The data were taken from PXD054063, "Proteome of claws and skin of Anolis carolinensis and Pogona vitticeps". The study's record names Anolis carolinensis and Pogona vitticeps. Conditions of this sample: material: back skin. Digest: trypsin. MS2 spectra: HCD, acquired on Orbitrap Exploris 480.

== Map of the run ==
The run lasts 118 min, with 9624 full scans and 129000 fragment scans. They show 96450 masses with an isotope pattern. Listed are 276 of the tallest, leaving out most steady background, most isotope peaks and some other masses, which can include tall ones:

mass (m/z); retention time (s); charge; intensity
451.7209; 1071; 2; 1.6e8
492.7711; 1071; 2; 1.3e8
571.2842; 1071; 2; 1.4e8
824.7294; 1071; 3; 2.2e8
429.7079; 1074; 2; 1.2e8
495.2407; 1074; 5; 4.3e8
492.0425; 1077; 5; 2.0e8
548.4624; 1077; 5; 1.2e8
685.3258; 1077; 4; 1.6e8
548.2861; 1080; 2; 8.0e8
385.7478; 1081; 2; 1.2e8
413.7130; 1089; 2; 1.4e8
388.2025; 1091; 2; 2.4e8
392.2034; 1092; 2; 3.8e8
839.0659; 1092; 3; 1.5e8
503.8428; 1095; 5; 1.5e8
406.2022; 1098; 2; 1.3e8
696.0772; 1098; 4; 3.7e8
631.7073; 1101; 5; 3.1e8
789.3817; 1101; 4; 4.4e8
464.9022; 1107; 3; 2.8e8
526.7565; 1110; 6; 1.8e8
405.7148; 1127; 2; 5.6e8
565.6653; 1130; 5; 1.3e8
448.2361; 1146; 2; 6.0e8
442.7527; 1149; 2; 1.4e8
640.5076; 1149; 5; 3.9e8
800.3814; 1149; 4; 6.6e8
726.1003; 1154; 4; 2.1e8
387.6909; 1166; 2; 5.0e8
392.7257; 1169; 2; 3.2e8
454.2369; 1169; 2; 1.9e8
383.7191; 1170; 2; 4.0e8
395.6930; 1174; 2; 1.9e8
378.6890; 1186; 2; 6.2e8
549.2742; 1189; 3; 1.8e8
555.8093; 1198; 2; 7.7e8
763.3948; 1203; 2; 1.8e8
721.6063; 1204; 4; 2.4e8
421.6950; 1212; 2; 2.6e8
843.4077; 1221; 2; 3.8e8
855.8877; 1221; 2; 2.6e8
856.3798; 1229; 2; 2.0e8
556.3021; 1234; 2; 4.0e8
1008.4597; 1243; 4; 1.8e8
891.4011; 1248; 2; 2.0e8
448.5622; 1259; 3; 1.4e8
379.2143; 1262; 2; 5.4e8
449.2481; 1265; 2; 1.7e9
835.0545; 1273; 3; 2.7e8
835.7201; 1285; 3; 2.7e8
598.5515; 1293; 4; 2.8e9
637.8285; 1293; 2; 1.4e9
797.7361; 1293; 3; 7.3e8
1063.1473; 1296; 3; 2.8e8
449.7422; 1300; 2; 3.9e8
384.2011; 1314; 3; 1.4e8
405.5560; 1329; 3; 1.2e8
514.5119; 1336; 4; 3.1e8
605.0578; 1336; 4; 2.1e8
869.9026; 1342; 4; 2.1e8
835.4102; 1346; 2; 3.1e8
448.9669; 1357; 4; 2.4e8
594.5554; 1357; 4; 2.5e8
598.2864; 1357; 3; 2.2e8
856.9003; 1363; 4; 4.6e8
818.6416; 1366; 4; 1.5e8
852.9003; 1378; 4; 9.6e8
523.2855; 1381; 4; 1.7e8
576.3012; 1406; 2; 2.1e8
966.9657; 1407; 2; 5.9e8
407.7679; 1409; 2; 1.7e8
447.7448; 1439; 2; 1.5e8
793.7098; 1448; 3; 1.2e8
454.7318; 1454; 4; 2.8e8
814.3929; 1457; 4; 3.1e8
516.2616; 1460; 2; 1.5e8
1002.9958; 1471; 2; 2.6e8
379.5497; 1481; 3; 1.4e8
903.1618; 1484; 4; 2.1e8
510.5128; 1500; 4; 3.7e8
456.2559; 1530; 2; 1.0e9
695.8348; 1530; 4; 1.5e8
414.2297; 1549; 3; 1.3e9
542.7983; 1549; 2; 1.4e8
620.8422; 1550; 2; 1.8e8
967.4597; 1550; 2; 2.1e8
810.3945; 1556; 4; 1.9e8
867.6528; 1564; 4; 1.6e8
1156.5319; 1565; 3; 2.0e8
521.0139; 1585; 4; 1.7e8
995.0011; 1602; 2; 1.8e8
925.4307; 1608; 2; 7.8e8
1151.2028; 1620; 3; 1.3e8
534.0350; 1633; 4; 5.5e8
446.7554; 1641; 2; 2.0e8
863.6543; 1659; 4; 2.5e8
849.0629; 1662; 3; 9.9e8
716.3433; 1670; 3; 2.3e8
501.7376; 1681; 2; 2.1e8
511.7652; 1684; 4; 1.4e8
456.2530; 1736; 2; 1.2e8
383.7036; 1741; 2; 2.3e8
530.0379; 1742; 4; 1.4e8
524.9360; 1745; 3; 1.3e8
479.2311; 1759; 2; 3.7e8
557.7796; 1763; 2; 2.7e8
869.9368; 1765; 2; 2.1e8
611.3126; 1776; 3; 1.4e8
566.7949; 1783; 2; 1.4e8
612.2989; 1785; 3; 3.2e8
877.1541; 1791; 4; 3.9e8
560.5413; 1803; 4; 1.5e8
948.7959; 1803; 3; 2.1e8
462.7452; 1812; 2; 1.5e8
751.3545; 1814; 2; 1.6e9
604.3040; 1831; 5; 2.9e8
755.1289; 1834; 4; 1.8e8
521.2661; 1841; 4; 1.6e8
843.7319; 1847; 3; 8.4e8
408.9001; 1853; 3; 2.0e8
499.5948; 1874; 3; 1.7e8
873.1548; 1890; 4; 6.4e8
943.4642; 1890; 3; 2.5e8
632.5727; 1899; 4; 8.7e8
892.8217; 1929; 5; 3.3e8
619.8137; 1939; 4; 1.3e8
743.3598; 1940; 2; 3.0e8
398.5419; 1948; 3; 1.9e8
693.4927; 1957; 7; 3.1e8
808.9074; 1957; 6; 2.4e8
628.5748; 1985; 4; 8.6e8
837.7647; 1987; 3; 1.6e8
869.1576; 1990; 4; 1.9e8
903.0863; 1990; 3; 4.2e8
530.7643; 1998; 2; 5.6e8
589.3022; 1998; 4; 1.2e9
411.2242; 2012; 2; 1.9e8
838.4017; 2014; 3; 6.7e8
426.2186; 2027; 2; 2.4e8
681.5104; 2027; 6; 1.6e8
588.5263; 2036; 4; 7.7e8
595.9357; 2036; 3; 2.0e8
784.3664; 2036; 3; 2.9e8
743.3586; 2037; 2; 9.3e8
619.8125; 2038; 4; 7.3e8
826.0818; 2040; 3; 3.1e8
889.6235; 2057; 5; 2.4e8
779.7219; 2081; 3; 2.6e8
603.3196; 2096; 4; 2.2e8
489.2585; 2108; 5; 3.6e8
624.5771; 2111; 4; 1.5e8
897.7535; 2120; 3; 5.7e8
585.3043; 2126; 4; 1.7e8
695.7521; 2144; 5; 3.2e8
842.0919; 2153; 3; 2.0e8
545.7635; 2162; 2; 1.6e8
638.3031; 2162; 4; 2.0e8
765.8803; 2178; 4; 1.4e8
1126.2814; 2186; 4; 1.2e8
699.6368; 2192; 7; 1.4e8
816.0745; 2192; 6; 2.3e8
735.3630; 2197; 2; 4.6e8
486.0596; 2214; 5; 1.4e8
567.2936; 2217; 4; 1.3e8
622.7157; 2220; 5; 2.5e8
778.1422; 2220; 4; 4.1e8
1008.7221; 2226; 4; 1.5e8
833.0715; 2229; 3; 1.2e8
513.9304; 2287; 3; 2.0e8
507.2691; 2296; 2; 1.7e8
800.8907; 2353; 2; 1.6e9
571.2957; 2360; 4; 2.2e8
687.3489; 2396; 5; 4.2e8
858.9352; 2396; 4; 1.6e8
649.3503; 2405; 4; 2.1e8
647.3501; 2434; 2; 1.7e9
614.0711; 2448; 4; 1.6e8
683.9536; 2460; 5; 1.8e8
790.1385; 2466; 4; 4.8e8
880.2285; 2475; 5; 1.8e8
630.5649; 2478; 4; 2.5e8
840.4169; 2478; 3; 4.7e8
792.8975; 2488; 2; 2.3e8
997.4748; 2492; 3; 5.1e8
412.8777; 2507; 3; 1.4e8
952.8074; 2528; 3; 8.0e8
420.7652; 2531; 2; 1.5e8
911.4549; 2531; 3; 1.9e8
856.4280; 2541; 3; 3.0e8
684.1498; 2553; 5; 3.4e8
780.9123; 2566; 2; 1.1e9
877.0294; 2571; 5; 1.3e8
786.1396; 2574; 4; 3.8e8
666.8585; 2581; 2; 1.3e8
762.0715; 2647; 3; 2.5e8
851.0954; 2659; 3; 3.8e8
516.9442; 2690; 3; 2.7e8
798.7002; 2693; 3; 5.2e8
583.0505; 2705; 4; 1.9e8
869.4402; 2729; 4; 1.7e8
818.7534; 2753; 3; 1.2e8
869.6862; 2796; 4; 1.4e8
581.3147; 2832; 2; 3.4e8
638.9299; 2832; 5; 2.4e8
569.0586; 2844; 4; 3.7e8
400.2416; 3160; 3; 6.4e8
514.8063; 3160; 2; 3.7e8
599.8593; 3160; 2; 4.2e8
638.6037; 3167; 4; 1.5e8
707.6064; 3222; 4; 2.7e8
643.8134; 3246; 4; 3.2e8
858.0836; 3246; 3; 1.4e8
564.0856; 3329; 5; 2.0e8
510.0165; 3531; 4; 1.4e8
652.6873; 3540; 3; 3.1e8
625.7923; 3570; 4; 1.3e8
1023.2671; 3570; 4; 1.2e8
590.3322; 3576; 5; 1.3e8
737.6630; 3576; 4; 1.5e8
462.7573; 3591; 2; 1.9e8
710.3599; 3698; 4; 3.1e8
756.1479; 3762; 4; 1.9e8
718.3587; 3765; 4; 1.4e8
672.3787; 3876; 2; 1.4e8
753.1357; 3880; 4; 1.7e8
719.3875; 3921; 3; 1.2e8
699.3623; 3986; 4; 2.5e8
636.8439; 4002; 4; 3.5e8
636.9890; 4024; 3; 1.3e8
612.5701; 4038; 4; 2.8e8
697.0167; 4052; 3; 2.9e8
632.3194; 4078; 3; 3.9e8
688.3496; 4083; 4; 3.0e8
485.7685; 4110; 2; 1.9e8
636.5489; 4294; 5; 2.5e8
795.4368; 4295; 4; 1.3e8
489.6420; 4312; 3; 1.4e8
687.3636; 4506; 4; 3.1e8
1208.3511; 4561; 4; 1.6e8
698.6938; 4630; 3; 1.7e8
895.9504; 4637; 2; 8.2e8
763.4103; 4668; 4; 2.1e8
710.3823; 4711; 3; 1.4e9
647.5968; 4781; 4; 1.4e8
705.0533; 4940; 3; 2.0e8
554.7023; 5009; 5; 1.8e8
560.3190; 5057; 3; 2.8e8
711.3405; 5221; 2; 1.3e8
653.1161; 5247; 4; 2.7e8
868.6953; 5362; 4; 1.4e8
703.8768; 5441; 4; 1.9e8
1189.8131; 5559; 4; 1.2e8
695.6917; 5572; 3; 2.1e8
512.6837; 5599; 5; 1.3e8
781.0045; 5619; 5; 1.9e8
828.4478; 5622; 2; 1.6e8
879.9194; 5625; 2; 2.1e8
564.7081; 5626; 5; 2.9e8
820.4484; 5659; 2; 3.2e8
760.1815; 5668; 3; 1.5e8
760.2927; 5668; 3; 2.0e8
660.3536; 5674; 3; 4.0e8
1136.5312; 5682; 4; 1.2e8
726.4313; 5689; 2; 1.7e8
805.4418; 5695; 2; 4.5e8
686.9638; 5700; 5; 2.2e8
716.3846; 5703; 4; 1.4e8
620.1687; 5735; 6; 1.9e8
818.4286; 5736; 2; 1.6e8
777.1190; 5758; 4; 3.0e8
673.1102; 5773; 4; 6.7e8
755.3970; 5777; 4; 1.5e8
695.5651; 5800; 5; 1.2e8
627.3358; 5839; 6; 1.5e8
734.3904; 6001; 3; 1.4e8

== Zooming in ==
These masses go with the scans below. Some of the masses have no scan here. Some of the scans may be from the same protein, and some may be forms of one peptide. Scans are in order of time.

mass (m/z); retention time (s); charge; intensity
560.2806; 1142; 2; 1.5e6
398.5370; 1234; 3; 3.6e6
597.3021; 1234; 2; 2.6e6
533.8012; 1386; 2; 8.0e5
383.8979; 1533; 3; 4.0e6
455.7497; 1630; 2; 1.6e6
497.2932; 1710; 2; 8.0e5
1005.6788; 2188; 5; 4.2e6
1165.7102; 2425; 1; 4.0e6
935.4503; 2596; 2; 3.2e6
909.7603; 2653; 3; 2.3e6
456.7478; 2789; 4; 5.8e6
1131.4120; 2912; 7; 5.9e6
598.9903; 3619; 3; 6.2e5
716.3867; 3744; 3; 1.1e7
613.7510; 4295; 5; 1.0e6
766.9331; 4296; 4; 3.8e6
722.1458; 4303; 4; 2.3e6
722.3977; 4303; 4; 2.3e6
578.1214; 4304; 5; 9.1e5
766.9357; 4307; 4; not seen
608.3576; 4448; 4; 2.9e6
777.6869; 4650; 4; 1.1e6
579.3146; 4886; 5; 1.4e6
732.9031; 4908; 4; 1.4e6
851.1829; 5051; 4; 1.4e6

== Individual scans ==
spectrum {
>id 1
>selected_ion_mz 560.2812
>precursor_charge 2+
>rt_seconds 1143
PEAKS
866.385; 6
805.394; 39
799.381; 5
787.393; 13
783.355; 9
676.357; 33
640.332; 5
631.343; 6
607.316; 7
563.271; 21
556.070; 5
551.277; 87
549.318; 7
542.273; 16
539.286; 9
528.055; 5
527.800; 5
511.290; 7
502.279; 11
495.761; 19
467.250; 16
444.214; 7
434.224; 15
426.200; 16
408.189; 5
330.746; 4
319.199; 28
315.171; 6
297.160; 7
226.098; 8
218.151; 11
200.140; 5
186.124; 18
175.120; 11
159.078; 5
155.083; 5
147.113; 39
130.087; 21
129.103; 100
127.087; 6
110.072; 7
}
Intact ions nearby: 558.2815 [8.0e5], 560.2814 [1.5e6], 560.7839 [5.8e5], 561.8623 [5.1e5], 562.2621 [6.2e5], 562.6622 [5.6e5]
Candidates:
1. EGKELEDTAK | 99%
Protein: Titin (TTN, A0ABM5EUM0)
Ion assignments: y1 147.113, y2 218.151, y3 319.199, y4 434.224, y5 563.271, y6 676.357, y7 805.394, y8^2 467.250, y9^2 495.761, b3 315.171, b4 444.214, y1-H2O 129.103, y1-NH3 130.087, y2-H2O 200.140, y7-H2O 787.393, b3-H2O 297.160, b4-H2O 426.200, b5-H2O 539.286, b7-H2O 783.355, a2 159.078, prec-H2O^2 551.277, internal GK 186.124

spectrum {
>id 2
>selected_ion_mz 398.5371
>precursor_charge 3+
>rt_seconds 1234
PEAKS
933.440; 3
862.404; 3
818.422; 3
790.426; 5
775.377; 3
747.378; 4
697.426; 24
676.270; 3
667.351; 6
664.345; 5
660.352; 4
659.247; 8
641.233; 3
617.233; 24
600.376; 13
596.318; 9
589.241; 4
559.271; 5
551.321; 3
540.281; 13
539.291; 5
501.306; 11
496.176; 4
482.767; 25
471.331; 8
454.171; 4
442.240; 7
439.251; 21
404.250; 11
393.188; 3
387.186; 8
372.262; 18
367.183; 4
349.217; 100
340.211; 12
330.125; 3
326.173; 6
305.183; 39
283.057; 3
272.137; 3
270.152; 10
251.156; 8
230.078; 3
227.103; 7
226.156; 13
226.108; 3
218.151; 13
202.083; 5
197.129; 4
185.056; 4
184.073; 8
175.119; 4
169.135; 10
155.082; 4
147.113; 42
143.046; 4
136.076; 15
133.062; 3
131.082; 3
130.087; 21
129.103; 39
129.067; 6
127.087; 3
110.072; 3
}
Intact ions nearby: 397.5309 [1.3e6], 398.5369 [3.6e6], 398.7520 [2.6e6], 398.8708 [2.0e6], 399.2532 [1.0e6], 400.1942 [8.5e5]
Candidates:
1. NDSGRYPVSAK | 99%
Protein: Titin (TTN, A0ABM5EUM0)
Ion assignments: y1 147.113, y2 218.151, y3 305.183, y4 404.250, y5 501.306, y5^2 251.156, y8^2 439.251, y9^2 482.767, y10^2 540.281, b2 230.078, y1-H2O 129.103, y1-NH3 130.087, b6-NH3 676.270, a2 202.083, immonium Y 136.076

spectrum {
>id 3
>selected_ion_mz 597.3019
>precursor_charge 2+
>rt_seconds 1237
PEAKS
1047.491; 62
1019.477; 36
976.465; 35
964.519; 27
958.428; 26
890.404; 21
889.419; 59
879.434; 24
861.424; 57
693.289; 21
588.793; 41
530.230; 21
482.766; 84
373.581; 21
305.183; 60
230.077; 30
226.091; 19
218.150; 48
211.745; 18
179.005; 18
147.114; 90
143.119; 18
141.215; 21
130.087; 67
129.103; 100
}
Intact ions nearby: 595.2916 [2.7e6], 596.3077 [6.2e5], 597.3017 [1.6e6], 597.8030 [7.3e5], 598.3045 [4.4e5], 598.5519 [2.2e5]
The same neutral mass as scan 2, at another charge and at about the same time. Shared peaks include scan 2's b2, y1, y2, y3 and y9^2.
Candidates:
1. NDSGRYPVSAK | 99%
Protein: Titin (TTN, A0ABM5EUM0)
Ion assignments: y1 147.114, y2 218.150, y3 305.183, y9 964.519, y9^2 482.766, b2 230.077, b5 530.230, b6 693.289, b8 889.419, b9 976.465, b10 1047.491, y1-H2O 129.103, y1-NH3 130.087, b9-H2O 958.428, a8 861.424, prec-NH3^2 588.793

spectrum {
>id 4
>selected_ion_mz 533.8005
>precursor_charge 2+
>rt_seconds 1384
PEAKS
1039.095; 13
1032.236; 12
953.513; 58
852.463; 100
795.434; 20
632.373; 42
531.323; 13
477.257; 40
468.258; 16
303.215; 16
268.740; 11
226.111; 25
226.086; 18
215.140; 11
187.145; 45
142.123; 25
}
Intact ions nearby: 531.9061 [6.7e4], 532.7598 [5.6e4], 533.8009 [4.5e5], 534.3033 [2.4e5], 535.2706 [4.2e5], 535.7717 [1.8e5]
Candidates:
1. ITGYTVEKR | 99%
Protein: Titin (TTN, A0ABM5EUM0)
Ion assignments: y2 303.215, y4 531.323, y5 632.373, y6 795.434, y7 852.463, y8 953.513, y8^2 477.257, b2 215.140, y8-H2O^2 468.258, a2 187.145

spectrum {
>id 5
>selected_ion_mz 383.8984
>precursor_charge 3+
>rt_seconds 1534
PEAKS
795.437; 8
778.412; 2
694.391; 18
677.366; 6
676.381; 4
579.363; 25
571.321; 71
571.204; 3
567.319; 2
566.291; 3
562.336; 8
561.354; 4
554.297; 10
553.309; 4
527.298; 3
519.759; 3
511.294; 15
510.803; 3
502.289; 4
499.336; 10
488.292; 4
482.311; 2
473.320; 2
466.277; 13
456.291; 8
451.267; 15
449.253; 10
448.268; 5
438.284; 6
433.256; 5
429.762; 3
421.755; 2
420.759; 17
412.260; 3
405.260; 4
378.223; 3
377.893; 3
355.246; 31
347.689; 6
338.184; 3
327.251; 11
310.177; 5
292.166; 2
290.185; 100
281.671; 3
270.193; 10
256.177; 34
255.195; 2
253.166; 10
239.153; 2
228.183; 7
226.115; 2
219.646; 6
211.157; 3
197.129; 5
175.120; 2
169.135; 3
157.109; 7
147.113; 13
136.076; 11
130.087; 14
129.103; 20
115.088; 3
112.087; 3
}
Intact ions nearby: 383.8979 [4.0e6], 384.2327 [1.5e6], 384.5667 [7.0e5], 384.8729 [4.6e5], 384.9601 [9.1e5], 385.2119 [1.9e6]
Candidates:
1. RVVTDLRYK | 99%
Protein: Titin (TTN, A0ABM5EUM0)
Ion assignments: y1 147.113, y2 310.177, y3 466.277, y4 579.363, y4^2 290.185, y5 694.391, y6 795.437, b2 256.177, b3 355.246, b4 456.291, b5 571.321, b7^2 420.759, b8^2 502.289, y1-H2O 129.103, y1-NH3 130.087, y2-H2O 292.166, y3-H2O 448.268, y3-NH3 449.253, y4-H2O 561.354, y4-NH3 562.336, y4-NH3^2 281.671, y5-H2O 676.381, y5-NH3 677.366, y6-NH3 778.412, b2-NH3 239.153, b4-H2O 438.284, b4-H2O^2 219.646, b5-H2O 553.309, b5-NH3 554.297, a2 228.183, a3 327.251, prec-H2O^3 377.893, prec-NH3^3 378.223, internal LR 270.193, internal LRY 433.256, immonium R-NH3 112.087, immonium Y 136.076

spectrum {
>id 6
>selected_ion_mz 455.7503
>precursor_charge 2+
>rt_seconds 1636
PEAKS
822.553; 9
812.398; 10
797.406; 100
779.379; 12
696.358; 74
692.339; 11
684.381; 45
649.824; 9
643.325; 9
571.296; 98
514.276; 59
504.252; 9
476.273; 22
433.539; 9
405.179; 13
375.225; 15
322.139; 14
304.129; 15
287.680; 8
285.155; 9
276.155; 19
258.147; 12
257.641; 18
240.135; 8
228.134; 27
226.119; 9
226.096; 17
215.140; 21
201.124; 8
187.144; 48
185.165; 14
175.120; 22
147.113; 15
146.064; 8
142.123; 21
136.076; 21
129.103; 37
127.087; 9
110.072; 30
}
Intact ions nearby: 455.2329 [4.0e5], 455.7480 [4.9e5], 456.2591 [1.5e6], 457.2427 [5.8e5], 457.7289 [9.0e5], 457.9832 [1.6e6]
Relative to scan 4, the neutral mass is about 156.10 Da lighter. The peaks in common include that scan's b2. Shifted by that mass: scan 4's y2 to 147.113 (y1 here), y4 to 375.225 (y3 here), y5 to 476.273 (y4 here), y7 to 696.358 (y6 here), y8 to 797.406 (y7 here).
Candidates:
1. ITGYTVEK | 99%
Protein: Titin (TTN, A0ABM5EUM0)
Ion assignments: y1 147.113, y2 276.155, y3 375.225, y4 476.273, y6 696.358, y7 797.406, b2 215.140, y1-H2O 129.103, y2-H2O 258.147, a2 187.144, internal TGY-H2O 304.129, internal TGY 322.139, immonium Y 136.076
Probable co-eluting peptide: AGVIGPAGNR/2 at m/z 456.26, with y1 175.120, b3 228.134, y5 514.276, y6 571.296, y7 684.381

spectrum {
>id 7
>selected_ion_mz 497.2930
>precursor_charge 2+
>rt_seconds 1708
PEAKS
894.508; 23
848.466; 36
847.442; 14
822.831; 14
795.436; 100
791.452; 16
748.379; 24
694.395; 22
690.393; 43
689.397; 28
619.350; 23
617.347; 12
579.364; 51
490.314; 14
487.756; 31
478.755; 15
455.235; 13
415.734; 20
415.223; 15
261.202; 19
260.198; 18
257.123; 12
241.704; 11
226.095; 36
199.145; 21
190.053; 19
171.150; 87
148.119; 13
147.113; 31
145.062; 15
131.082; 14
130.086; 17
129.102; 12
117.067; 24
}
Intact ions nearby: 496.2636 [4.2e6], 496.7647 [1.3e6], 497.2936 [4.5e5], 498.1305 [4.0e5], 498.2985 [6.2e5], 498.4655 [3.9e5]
Compared with scan 5, this peptide measures about 156.10 Da lighter. Recurring here: that scan's y1, y4, y5 and y6. Shifted by that mass: that scan's b3 to 199.145 (b2 here), b5 to 415.223 (b4 here).
Candidates:
1. VVTDLRYK | 90%
Protein: Titin (TTN, A0ABM5EUM0)
Ion assignments: y1 147.113, y4 579.364, y5 694.395, y6 795.436, y7 894.508, b2 199.145, b4 415.223, y1-H2O 129.102, y1-NH3 130.086, a2 171.150

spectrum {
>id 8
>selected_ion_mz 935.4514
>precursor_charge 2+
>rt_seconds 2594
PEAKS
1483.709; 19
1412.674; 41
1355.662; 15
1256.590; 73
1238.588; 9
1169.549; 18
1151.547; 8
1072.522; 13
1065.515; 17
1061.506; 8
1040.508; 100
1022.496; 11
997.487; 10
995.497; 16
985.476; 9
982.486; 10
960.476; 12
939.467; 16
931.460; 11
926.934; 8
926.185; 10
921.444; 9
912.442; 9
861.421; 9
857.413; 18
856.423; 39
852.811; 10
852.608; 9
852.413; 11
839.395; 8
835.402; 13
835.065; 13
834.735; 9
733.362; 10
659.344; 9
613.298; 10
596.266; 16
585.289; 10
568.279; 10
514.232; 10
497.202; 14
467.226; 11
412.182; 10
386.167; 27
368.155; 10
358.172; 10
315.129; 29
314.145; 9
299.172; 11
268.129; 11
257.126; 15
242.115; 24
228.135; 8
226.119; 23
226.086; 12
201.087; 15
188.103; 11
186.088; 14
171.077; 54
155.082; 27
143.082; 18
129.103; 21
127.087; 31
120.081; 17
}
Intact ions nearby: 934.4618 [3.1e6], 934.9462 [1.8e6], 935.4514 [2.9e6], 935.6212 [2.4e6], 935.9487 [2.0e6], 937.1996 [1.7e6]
Candidates:
1. AENAAGVSEPSPSSQFYK picked at isotope +1 | 90%
Protein: Titin (TTN, A0ABM5EUM0)
Ion assignments: y7 856.423, y9 1040.508, y10 1169.549, y10^2 585.289, y11 1256.590, y12 1355.662, y13 1412.674, y14 1483.709, b2 201.087, b3 315.129, b4 386.167, b6 514.232, b7 613.298, y1-H2O 129.103, y4-NH3 568.279, y7-NH3 839.395, y9-H2O 1022.496, y10-H2O 1151.547, y11-H2O 1238.588, y14-H2O^2 733.362, b4-H2O 368.155, b6-NH3 497.202, b7-NH3 596.266, a4 358.172, internal AA 143.082, internal NA 186.088, internal AGV 228.135, internal NAA 257.126, internal AAGV 299.172, internal NAAG 314.145, immonium F 120.081

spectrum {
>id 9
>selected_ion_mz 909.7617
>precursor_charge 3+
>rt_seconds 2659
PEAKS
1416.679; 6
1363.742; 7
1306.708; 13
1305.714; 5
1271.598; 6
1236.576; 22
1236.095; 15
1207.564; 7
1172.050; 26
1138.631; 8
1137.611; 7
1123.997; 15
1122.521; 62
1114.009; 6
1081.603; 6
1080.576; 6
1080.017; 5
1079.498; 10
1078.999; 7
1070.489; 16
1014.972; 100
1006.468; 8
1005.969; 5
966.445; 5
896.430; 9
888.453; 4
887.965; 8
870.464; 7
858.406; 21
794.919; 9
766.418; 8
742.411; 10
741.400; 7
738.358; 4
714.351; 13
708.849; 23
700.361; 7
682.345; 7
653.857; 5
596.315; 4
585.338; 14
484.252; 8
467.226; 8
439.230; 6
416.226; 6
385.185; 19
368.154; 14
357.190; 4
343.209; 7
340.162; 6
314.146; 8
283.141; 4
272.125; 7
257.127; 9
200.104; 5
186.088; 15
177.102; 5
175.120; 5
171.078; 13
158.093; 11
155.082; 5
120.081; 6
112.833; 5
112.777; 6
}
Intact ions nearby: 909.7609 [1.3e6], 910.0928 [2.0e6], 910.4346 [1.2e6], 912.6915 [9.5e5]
Candidates:
1. NAAGAVSQPSEPSDAITC[Carbamidomethyl]RDDIEAPR | 99%
Protein: Titin (TTN, A0ABM5EUM0)
Ion assignments: y1 175.120, y3 343.209, y5 585.338, y6 700.361, y12 1416.679, y12^2 708.849, y15^2 858.406, y17^2 966.445, y18^2 1014.972, y19^2 1078.999, y20^2 1122.521, y21^2 1172.050, y22^2 1207.564, y24^2 1271.598, b2 186.088, b3 257.127, b4 314.146, b5 385.185, b6 484.252, y18-H2O^2 1005.969, y18-NH3^2 1006.468, y19-NH3^2 1070.489, y20-NH3^2 1114.009, b5-NH3 368.154, b6-NH3 467.226, a2 158.093, a5 357.190, internal AAG 200.104, y19^2 M+1 1079.498

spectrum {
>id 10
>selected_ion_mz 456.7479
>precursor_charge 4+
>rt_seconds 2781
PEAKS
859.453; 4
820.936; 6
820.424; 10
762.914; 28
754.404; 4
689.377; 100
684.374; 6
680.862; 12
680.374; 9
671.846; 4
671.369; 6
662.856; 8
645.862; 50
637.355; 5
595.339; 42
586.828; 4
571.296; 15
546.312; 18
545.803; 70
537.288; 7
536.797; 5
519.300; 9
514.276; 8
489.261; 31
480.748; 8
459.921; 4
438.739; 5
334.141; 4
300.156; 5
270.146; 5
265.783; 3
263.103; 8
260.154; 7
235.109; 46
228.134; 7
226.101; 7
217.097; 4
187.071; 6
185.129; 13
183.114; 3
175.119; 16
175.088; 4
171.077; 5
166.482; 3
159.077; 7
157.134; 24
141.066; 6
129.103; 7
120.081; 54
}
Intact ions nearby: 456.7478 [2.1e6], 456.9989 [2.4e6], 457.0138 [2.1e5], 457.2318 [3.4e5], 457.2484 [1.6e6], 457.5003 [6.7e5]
Candidates:
1. IADFSTVLTNKDSTRR | 99%
Protein: Titin (TTN, A0ABM5EUM0)
Ion assignments: y1 175.119, y4 519.300, y4^2 260.154, y7^2 438.739, y8^2 489.261, y9^2 545.803, y10^2 595.339, y11^2 645.862, y12^2 689.377, y12^3 459.921, y13^2 762.914, y14^2 820.424, b2 185.129, b3 300.156, y8-NH3^2 480.748, y9-H2O^2 536.797, y9-NH3^2 537.288, y12-H2O^2 680.374, y12-NH3^2 680.862, y13-NH3^2 754.404, a2 157.134, internal AD-CO 159.077, internal AD 187.071, internal FS-H2O 217.097, internal FS 235.109, internal DF 263.103, internal ADF 334.141, immonium F 120.081

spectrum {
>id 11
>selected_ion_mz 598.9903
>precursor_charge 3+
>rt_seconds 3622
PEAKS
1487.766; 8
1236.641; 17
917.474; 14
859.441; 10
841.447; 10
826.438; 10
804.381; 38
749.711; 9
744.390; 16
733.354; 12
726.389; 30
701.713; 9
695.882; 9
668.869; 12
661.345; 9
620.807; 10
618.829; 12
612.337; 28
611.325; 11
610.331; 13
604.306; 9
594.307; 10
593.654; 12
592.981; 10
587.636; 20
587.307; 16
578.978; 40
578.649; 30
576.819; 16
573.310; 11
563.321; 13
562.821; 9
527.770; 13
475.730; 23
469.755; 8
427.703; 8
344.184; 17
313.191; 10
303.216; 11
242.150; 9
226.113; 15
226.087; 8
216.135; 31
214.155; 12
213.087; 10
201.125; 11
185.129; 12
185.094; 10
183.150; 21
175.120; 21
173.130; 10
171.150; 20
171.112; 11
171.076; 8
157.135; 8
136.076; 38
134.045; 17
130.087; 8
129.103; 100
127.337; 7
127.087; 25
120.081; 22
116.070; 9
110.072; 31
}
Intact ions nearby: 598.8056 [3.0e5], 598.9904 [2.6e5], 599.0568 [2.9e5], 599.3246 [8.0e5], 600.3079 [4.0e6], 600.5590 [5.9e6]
Candidates:
1. SKPSKPSEPTLALDPID | 99%
Protein: Titin (TTN, A0ABM5EUM0)
Ion assignments: y1 134.045, y3 344.184, b2 216.135, b3 313.191, b8 841.447, b9^2 469.755, b11^2 576.819, b12^2 612.337, b13^2 668.869, b14^2 726.389, prec-H2O^3 592.981

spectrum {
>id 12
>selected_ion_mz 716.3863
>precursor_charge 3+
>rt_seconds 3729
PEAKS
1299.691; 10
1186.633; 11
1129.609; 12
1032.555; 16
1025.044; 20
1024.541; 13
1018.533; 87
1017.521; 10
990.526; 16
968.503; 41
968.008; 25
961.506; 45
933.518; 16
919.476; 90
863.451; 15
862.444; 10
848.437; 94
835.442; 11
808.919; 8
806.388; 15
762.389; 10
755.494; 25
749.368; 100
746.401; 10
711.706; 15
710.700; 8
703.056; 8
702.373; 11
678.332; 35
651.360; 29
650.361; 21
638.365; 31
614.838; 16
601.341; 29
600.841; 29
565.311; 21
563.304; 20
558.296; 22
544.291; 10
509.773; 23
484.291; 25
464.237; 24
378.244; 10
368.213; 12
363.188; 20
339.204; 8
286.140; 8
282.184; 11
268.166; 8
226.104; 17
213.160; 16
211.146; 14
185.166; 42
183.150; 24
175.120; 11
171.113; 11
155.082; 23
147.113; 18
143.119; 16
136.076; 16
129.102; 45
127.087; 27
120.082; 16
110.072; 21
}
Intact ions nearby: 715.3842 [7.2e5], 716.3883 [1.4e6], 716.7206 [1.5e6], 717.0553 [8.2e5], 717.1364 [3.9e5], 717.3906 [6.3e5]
Candidates:
1. VLDRPGPPEGPLAVADVTSEK | 99%
Protein: Titin (TTN, A0ABM5EUM0)
Ion assignments: y1 147.113, y3 363.188, y4 464.237, y5 563.304, y6 678.332, y7 749.368, y8 848.437, y9 919.476, y10 1032.555, y11 1129.609, y11^2 565.311, y12 1186.633, y19^2 968.008, y20^2 1024.541, b2 213.160, b4 484.291, b6 638.365, b7^2 368.213, b9 961.506, b10 1018.533, b10^2 509.773, b11^2 558.296, b12^2 614.838, b13 1299.691, b13^2 650.361, y1-H2O 129.102, a2 185.166, a9 933.518, prec-NH3^3 710.700, internal PG-CO 127.087, internal AV-CO 143.119, internal PG 155.082, internal AV 171.113, internal PL-CO 183.150, internal PL 211.146, internal GPL 268.166, internal PLA 282.184, internal VAD 286.140, internal GPLA 339.204, y19^2 M+1 968.503, y20^2 M+1 1025.044

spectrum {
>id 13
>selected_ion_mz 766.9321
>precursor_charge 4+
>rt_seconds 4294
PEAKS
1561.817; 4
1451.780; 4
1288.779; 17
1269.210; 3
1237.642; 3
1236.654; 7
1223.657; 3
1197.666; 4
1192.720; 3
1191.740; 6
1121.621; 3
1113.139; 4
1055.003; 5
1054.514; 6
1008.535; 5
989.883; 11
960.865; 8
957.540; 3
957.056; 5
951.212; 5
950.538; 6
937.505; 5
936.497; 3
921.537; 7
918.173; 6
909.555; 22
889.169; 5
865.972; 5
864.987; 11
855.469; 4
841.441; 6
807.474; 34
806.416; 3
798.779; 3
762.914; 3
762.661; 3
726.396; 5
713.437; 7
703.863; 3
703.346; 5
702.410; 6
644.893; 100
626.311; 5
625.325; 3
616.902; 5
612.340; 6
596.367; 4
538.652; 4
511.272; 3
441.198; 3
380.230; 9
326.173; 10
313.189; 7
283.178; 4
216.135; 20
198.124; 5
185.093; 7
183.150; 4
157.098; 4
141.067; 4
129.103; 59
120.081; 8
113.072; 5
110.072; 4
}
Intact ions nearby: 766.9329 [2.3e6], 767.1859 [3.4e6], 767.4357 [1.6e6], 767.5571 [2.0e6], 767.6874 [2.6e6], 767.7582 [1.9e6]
Against scan 11, the neutral mass is about 1269.75 Da heavier. Recurring here: that scan's b2, b3, b8, b12^2 and b14^2.
Candidates:
1. SKPSKPSEPTLALDPIDPPGKPVPLNITR | 99%
Protein: Titin (TTN, A0ABM5EUM0)
Ion assignments: y6 713.437, y8 909.555, y11 1191.740, y11^2 596.367, y12 1288.779, y12^2 644.893, y13^2 702.410, y15^2 807.474, y15^3 538.652, y16^2 864.987, y17^2 921.537, y18^2 957.056, y24^2 1269.210, y25^3 889.169, y26^3 918.173, y27^3 950.538, b2 216.135, b3 313.189, b3^2 157.098, b8 841.441, b12 1223.657, b12^2 612.340, b14 1451.780, b14^2 726.396, b18^2 937.505, b2-H2O 198.124, b10-H2O^2 511.272, internal PS 185.093, internal PGK 283.178, internal LDP 326.173, internal PPGK 380.230, internal DPID 441.198, internal PSEPTL 625.325

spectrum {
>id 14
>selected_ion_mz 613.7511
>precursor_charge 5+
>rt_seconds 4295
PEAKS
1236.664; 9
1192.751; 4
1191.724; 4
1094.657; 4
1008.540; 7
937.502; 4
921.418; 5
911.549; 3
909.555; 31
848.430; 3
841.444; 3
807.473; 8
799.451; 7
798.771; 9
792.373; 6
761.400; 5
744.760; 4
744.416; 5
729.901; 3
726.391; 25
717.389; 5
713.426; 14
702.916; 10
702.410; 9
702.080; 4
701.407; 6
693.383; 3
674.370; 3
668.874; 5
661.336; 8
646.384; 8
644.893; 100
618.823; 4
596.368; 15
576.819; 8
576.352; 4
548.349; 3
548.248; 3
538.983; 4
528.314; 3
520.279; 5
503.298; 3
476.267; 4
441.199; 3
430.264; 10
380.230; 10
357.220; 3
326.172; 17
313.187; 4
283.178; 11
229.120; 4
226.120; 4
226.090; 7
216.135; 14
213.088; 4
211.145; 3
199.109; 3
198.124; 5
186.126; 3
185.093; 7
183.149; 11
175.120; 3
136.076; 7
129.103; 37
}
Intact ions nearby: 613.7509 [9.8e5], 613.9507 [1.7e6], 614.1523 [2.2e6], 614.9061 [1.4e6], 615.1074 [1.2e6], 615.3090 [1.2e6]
The same neutral mass as scan 13, in a different charge state and at about the same time. The peaks in common include scan 13's b18^2, y6, y8, y11, y11^2, y12^2, y13^2 and y15^2.
Candidates:
1. SKPSKPSEPTLALDPIDPPGKPVPLNITR | 99%
Protein: Titin (TTN, A0ABM5EUM0)
Ion assignments: y1 175.120, y4 503.298, y6 713.426, y6^2 357.220, y8 909.555, y10 1094.657, y11 1191.724, y11^2 596.368, y12^2 644.893, y12^3 430.264, y13^2 702.410, y15^2 807.473, b2 216.135, b3 313.187, b5 528.314, b8 841.444, b10^2 520.279, b11^2 576.819, b13^2 668.874, b14^2 726.391, b18^2 937.502, y3-H2O^2 186.126, b2-H2O 198.124, b2-NH3 199.109, b14-H2O^2 717.389, internal PI-CO 183.149, internal PS 185.093, internal PI 211.145, internal DP 213.088, internal LD 229.120, internal PGK 283.178, internal LDP 326.172, internal PPGK 380.230, internal DPID 441.199, internal PPGKPV 576.352, y13^2 M+1 702.916
Probable co-eluting peptide: RFDEIMEASDGIMVAR/3 at m/z 613.97, with y4 476.267, b4 548.248, b5 661.336, y7 761.400, b6 792.373, y8 848.430, b7 921.418

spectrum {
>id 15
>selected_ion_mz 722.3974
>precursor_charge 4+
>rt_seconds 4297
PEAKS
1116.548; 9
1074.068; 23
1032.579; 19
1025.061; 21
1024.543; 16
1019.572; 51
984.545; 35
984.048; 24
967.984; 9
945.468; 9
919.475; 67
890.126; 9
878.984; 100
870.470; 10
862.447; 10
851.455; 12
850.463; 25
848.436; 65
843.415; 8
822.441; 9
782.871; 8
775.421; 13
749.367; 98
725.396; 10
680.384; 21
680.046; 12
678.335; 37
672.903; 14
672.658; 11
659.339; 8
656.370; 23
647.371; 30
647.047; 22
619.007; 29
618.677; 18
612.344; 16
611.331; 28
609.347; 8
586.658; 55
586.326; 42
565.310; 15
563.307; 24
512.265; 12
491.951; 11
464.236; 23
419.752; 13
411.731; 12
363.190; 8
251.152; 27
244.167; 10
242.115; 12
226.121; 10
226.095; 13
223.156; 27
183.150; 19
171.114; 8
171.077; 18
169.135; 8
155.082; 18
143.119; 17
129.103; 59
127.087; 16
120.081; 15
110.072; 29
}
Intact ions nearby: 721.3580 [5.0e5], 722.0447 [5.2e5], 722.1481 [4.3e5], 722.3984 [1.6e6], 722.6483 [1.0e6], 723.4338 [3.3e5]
Candidates:
1. HIFNVKVLDRPGPPEGPLAVADVTSEK picked at isotope +1 | 99%
Protein: Titin (TTN, A0ABM5EUM0)
Ion assignments: y3 363.190, y4 464.236, y5 563.307, y6 678.335, y7 749.367, y8 848.436, y9 919.475, y11^2 565.310, y19^2 967.984, y20^2 1024.543, y21^2 1074.068, b2 251.152, b4 512.265, b5 611.331, b7^2 419.752, b13^3 491.951, b15^2 850.463, b16^2 878.984, b16^3 586.326, b17^3 618.677, b18^2 984.048, b18^3 656.370, b19^2 1019.572, b19^3 680.046, y1-H2O 129.103, b12-NH3^2 680.384, b16-NH3^2 870.470, a2 223.156, internal PG-CO 127.087, internal AV-CO 143.119, internal PG 155.082, internal AV 171.114, immonium H 110.072, immonium F 120.081, b16^3 M+1 586.658, b17^3 M+1 619.007, b18^2 M+1 984.545

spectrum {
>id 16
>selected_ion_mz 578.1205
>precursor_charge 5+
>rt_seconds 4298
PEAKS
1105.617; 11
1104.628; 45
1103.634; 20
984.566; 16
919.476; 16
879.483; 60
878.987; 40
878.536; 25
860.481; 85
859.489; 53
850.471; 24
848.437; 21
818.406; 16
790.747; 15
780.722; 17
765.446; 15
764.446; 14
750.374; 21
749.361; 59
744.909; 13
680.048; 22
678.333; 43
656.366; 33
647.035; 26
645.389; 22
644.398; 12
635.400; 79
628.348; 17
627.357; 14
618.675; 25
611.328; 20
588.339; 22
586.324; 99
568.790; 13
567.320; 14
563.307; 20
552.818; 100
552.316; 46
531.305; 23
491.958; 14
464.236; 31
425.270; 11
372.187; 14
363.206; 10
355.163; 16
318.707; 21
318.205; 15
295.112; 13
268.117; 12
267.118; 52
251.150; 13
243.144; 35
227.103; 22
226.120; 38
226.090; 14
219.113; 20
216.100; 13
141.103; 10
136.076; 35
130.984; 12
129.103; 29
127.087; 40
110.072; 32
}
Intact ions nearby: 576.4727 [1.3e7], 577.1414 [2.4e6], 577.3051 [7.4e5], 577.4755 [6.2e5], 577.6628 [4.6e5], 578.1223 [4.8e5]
Candidates:
1. HIFNVKVLDRPGPPEGPLAVADVTSEK picked at isotope +1 | 90%
Protein: Titin (TTN, A0ABM5EUM0)
Ion assignments: y4 464.236, y5 563.307, y6 678.333, y7 749.361, y8 848.437, y9 919.476, b2 251.150, b5 611.328, b13^3 491.958, b15^2 850.471, b15^3 567.320, b16^2 878.987, b16^3 586.324, b17^3 618.675, b18^3 656.366, b19^3 680.048, b21^2 1104.628, y1-H2O 129.103, immonium H 110.072, b16^2 M+1 879.483

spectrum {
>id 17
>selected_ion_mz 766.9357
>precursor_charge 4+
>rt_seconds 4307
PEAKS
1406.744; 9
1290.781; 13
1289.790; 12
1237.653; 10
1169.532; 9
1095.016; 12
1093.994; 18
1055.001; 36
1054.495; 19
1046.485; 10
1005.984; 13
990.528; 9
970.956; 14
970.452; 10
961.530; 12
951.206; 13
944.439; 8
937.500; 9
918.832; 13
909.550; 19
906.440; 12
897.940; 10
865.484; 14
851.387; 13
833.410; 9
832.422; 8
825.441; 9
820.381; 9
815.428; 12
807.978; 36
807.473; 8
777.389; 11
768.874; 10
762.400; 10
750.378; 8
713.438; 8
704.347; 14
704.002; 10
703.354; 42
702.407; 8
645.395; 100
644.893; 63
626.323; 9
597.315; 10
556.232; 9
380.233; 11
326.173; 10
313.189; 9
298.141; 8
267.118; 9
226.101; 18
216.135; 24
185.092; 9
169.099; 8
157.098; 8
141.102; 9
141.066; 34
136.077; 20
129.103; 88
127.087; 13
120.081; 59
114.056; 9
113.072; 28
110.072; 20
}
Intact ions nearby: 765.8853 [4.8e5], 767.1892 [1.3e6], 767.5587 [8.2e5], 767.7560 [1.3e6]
The same neutral mass as scan 14, at another charge and at about the same time. Shared peaks include that scan's b2, b3, b18^2, y6, y8, y12^2, y13^2 and y15^2.
Candidates:
1. SKPSKPSEPTLALDPIDPPGKPVPLNITR | 90%
Protein: Titin (TTN, A0ABM5EUM0)
Ion assignments: y6 713.438, y8 909.550, y12^2 644.893, y13^2 702.407, y15^2 807.473, b2 216.135, b3 313.189, b3^2 157.098, b18^2 937.500

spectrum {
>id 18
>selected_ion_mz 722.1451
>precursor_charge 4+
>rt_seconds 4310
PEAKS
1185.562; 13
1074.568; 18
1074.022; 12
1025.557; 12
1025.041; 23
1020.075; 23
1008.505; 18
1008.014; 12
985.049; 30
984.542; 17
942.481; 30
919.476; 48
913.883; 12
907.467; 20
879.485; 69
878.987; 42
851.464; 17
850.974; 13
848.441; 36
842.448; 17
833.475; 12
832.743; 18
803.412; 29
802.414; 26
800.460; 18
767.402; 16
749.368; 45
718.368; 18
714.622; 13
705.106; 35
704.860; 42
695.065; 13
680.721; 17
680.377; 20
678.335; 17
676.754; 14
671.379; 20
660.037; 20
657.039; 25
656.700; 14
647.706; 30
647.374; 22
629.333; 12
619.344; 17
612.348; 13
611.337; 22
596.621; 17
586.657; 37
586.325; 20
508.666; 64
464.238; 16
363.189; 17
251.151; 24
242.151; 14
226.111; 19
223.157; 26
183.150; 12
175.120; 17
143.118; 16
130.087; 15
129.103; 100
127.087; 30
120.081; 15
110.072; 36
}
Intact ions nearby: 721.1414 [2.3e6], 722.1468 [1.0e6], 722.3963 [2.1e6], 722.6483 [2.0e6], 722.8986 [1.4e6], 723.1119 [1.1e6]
Relative to scan 12, the neutral mass is about 738.41 Da heavier. Recurring here: scan 12's y3, y4, y6, y7, y8 and y9. Shifted by that mass, divided by the ion's charge: that scan's b10^2 to 878.987 (b16^2 here).
Candidates:
1. HIFNVKVLDRPGPPEGPLAVADVTSEK | 90%
Protein: Titin (TTN, A0ABM5EUM0)
Ion assignments: y3 363.189, y4 464.238, y6 678.335, y7 749.368, y8 848.441, y9 919.476, b2 251.151, b5 611.337, b16^2 878.987, b16^3 586.325, y1-H2O 129.103, y1-NH3 130.087, b12-NH3^2 680.377, a2 223.157, internal AVA 242.151, immonium H 110.072, immonium F 120.081, b16^3 M+1 586.657, b16^2 M+1 879.485

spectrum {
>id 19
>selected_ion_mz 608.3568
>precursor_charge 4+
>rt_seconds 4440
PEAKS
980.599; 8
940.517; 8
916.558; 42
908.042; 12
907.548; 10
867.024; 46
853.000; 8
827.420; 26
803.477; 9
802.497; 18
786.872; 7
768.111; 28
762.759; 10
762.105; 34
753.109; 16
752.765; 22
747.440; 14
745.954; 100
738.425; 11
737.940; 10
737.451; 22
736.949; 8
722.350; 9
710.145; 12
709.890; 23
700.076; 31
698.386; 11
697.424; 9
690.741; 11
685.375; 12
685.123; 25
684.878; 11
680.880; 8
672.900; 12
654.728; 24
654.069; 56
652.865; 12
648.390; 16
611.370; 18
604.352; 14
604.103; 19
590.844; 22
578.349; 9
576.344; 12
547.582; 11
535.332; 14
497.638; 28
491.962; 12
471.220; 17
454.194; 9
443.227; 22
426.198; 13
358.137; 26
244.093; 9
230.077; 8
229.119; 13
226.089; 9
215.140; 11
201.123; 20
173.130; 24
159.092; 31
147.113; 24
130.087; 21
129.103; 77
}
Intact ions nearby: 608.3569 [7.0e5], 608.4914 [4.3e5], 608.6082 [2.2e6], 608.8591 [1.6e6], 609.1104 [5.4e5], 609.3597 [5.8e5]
Candidates:
1. AGDNIKVEIPVLGRPRPTIAWK | 99%
Protein: Titin (TTN, A0ABM5EUM0)
Ion assignments: y1 147.113, y12^2 697.424, y13^2 745.954, y13^3 497.638, y14^2 802.497, y14^3 535.332, y15^2 867.024, y15^3 578.349, y16^2 916.558, y16^3 611.370, y17^2 980.599, y17^3 654.069, y19^4 547.582, y20^3 768.111, y20^4 576.344, b3 244.093, b4 358.137, b5 471.220, b7 698.386, b8 827.420, b9 940.517, b20^3 700.076, b21^3 762.105, y1-H2O 129.103, y1-NH3 130.087, y13-H2O^2 736.949, y16-H2O^2 907.548, y16-NH3^2 908.042, b5-NH3 454.194, a5 443.227, prec-NH3^4 604.103, internal VE-CO 201.123, internal TI 215.140, internal VE 229.119, internal DN 230.077, immonium W 159.092, prec-NH3^4 M+1 604.352

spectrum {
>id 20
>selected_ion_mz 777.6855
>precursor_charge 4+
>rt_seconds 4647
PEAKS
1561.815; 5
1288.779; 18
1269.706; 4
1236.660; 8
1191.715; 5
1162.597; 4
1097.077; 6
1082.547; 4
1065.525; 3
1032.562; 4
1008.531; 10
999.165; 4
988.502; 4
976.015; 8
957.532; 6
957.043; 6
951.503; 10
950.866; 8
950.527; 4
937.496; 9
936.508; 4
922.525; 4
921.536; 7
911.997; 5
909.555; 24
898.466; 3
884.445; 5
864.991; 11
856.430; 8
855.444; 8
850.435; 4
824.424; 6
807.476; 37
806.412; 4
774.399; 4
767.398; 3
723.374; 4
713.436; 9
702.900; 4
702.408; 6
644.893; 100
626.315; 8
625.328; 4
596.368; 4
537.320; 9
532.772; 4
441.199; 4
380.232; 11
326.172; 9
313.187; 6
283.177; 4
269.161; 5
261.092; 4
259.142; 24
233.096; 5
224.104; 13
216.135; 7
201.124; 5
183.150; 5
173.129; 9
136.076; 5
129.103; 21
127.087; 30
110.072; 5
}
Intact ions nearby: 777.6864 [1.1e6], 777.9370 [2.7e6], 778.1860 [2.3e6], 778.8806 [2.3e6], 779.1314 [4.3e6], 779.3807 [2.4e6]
Candidates:
1. SK[Carbamyl]PSKPSEPTLALDPIDPPGKPVPLNITR | 25%
2. SKPSK[Carbamyl]PSEPTLALDPIDPPGKPVPLNITR | 10%
Protein: Titin (TTN, A0ABM5EUM0), if the peptide is right
Ion assignments, taking the likeliest candidate: y6 713.436, y8 909.555, y11 1191.715, y11^2 596.368, y12 1288.779, y12^2 644.893, y13^2 702.408, y15^2 807.476, y16^2 864.991, y17^2 921.536, y18^2 957.043, y27^3 950.527, b2 259.142, b8 884.445, b10 1082.547, b10-NH3 1065.525, b10-H2O^2 532.772, b12-NH3^2 625.328, internal SK 216.135, internal K[Carbamyl]P 269.161, internal PGK 283.177, internal PSK 313.187, internal LDP 326.172, internal PPGK 380.232, internal DPID 441.199, internal PSKPSE 626.315, y27^3 M+1 950.866

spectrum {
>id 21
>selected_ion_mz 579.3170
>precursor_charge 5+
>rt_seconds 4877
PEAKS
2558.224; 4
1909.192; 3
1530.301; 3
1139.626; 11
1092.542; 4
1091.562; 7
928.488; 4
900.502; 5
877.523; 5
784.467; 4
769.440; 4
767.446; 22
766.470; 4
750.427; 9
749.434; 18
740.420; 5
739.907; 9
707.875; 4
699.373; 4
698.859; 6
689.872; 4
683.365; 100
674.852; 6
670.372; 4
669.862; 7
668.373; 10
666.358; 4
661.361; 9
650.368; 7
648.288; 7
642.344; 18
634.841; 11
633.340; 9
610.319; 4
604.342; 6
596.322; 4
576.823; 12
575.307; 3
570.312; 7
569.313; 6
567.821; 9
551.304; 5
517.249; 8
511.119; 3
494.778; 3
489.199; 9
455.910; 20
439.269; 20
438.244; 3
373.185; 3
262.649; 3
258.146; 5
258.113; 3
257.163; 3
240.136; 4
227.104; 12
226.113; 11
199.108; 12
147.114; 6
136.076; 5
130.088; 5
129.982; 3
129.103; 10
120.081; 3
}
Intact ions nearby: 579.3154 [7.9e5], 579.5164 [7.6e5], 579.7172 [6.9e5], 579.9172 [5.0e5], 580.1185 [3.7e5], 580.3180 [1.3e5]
Candidates:
1. ESRPVVVKEQMMLPEFDLRGIYQK | 90%
Protein: Titin (TTN, A0ABM5EUM0)
Ion assignments: y1 147.114, y7 877.523, y7^2 439.269, y9 1139.626, y9^2 570.312, y10^2 634.841, y11^2 683.365, y11^3 455.910, y12^2 739.907, b3 373.185, b5 569.313, b6 668.373, b7 767.446, b10^2 576.823, b11^2 642.344, b12^2 707.875, y1-H2O 129.103, y1-NH3 130.088, y2-H2O 257.163, y2-NH3 258.146, y11-NH3^2 674.852, b5-H2O 551.304, b6-H2O 650.368, b7-H2O 749.434, b7-NH3 750.427, b10-H2O^2 567.821, b11-H2O^2 633.340, b12-H2O^2 698.859, internal PE-CO 199.108, internal PE 227.104, internal PEFD 489.199, internal KEQM 517.249, immonium F 120.081, immonium Y 136.076

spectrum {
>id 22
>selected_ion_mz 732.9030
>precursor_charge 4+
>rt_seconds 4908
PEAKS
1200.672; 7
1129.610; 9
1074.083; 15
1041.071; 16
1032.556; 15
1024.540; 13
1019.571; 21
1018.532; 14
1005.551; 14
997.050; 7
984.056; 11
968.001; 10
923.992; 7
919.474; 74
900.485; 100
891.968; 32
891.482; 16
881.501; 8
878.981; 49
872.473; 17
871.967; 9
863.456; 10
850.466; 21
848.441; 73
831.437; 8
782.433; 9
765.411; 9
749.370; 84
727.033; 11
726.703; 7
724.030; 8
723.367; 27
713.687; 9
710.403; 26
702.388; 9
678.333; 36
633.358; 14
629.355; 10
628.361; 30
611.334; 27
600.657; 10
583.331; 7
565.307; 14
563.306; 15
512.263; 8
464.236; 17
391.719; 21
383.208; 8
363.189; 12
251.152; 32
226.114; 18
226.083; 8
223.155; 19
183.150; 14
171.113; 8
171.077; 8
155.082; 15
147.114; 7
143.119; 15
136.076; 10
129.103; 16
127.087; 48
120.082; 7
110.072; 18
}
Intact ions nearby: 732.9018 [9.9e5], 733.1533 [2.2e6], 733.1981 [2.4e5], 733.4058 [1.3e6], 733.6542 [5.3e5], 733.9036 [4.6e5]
Against scan 18, this peptide measures about 43.03 Da heavier. The peaks in common include that scan's b2, b5, y3, y4, y6, y7, y8 and y9. Moved by the same mass, divided by the ion's charge: scan 18's b16^2 to 900.485, b16^3 to 600.657.
Candidates:
1. HIFNVK[Carbamyl]VLDRPGPPEGPLAVADVTSEK | 90%
Protein: Titin (TTN, A0ABM5EUM0)
Ion assignments: y1 147.114, y3 363.189, y4 464.236, y5 563.306, y6 678.333, y7 749.370, y8 848.441, y9 919.474, y10 1032.556, y11 1129.610, y11^2 565.307, y19^2 968.001, y20^2 1024.540, y21^2 1074.083, b2 251.152, b4 512.263, b5 611.334, b6 782.433, b6^2 391.719, b7 881.501, b10^2 633.358, b12^2 710.403, b15^2 871.967, b16^2 900.485, b16^3 600.657, b18^2 1005.551, b19^2 1041.071, y1-H2O 129.103, b6-NH3 765.411, b6-NH3^2 383.208, b15-NH3^2 863.456, b16-H2O^2 891.482, b16-NH3^2 891.968, b18-NH3^2 997.050, a2 223.155, internal PG-CO 127.087, internal AV-CO 143.119, internal PG 155.082, internal AV 171.113, immonium H 110.072, immonium F 120.082, b15^2 M+1 872.473

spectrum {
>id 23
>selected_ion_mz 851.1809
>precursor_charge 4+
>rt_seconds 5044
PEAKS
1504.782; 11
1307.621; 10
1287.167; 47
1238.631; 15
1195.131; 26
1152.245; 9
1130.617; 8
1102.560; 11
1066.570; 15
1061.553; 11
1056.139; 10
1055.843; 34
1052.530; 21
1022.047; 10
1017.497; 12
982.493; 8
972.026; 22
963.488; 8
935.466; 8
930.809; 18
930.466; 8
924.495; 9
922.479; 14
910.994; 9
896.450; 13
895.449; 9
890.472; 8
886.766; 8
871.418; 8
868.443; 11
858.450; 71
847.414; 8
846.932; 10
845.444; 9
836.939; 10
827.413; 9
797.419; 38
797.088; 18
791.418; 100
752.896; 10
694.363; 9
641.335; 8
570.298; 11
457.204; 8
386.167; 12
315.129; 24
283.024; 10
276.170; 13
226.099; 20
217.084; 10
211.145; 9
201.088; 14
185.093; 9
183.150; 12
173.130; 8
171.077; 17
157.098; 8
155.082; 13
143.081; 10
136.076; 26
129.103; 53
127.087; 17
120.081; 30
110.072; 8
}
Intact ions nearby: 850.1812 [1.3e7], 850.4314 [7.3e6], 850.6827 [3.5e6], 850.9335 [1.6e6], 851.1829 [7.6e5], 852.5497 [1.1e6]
Candidates:
1. AENAAGVSEPSPSSQFYKAVDTVFKPGPPGNPR | 90%
Protein: Titin (TTN, A0ABM5EUM0)
Ion assignments: y7 694.363, y8 791.418, y10 1066.570, y22^2 1195.131, y22^3 797.088, y23^2 1238.631, y24^2 1287.167, y24^3 858.450, y26^3 930.466, y27^3 963.488, y28^3 982.493, b2 201.088, b3 315.129, b4 386.167, b5 457.204, prec-NH3^4 846.932, internal PG-CO 127.087, internal GV-CO 129.103, internal AA 143.081, internal PG 155.082, internal GV 157.098, internal PS 185.093, internal SE 217.084, internal FK 276.170, immonium F 120.081, immonium Y 136.076, y22^3 M+1 797.419, y26^3 M+1 930.809

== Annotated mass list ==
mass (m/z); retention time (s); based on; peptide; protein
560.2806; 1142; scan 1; EGKELEDTAK; TTN
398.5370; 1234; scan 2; NDSGRYPVSAK; TTN
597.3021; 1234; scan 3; NDSGRYPVSAK; TTN
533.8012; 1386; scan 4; ITGYTVEKR; TTN
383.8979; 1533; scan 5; RVVTDLRYK; TTN
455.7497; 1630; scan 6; ITGYTVEK; TTN
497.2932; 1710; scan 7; VVTDLRYK; TTN
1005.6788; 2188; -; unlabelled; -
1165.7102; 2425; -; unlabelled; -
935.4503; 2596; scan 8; AENAAGVSEPSPSSQFYK picked at isotope +1; TTN
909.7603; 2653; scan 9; NAAGAVSQPSEPSDAITC[Carbamidomethyl]RDDIEAPR; TTN
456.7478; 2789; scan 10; IADFSTVLTNKDSTRR; TTN
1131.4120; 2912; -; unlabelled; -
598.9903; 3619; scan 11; SKPSKPSEPTLALDPID; TTN
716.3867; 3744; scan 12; VLDRPGPPEGPLAVADVTSEK; TTN
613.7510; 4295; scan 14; SKPSKPSEPTLALDPIDPPGKPVPLNITR; TTN
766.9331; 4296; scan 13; SKPSKPSEPTLALDPIDPPGKPVPLNITR; TTN
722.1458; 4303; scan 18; HIFNVKVLDRPGPPEGPLAVADVTSEK; TTN
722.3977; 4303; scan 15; HIFNVKVLDRPGPPEGPLAVADVTSEK picked at isotope +1; TTN
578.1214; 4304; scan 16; HIFNVKVLDRPGPPEGPLAVADVTSEK picked at isotope +1; TTN
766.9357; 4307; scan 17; SKPSKPSEPTLALDPIDPPGKPVPLNITR; TTN
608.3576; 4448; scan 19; AGDNIKVEIPVLGRPRPTIAWK; TTN
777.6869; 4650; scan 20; SK[Carbamyl]PSKPSEPTLALDPIDPPGKPVPLNITR (only a guess); TTN, if the peptide is right
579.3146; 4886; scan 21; ESRPVVVKEQMMLPEFDLRGIYQK; TTN
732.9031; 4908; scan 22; HIFNVK[Carbamyl]VLDRPGPPEGPLAVADVTSEK; TTN
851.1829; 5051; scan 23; AENAAGVSEPSPSSQFYKAVDTVFKPGPPGNPR; TTN

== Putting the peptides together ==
- Scans 1, 2, 3, 4, 5, 6, 7, 8, 9, 10, 11, 12, 13, 14, 15, 16, 17, 18, 19, 21, 22 and 23: 16 peptides of Titin (TTN, A0ABM5EUM0). These scans cover residues 23124-23147, 23153-23174, 23205-23215, 23416-23444, 23462-23470, 23509-23534, 23572-23581, 23586-23601, 23619-23645, 23781-23789 and 23805-23837 of its 35318 residues. Scan 20 may belong here too.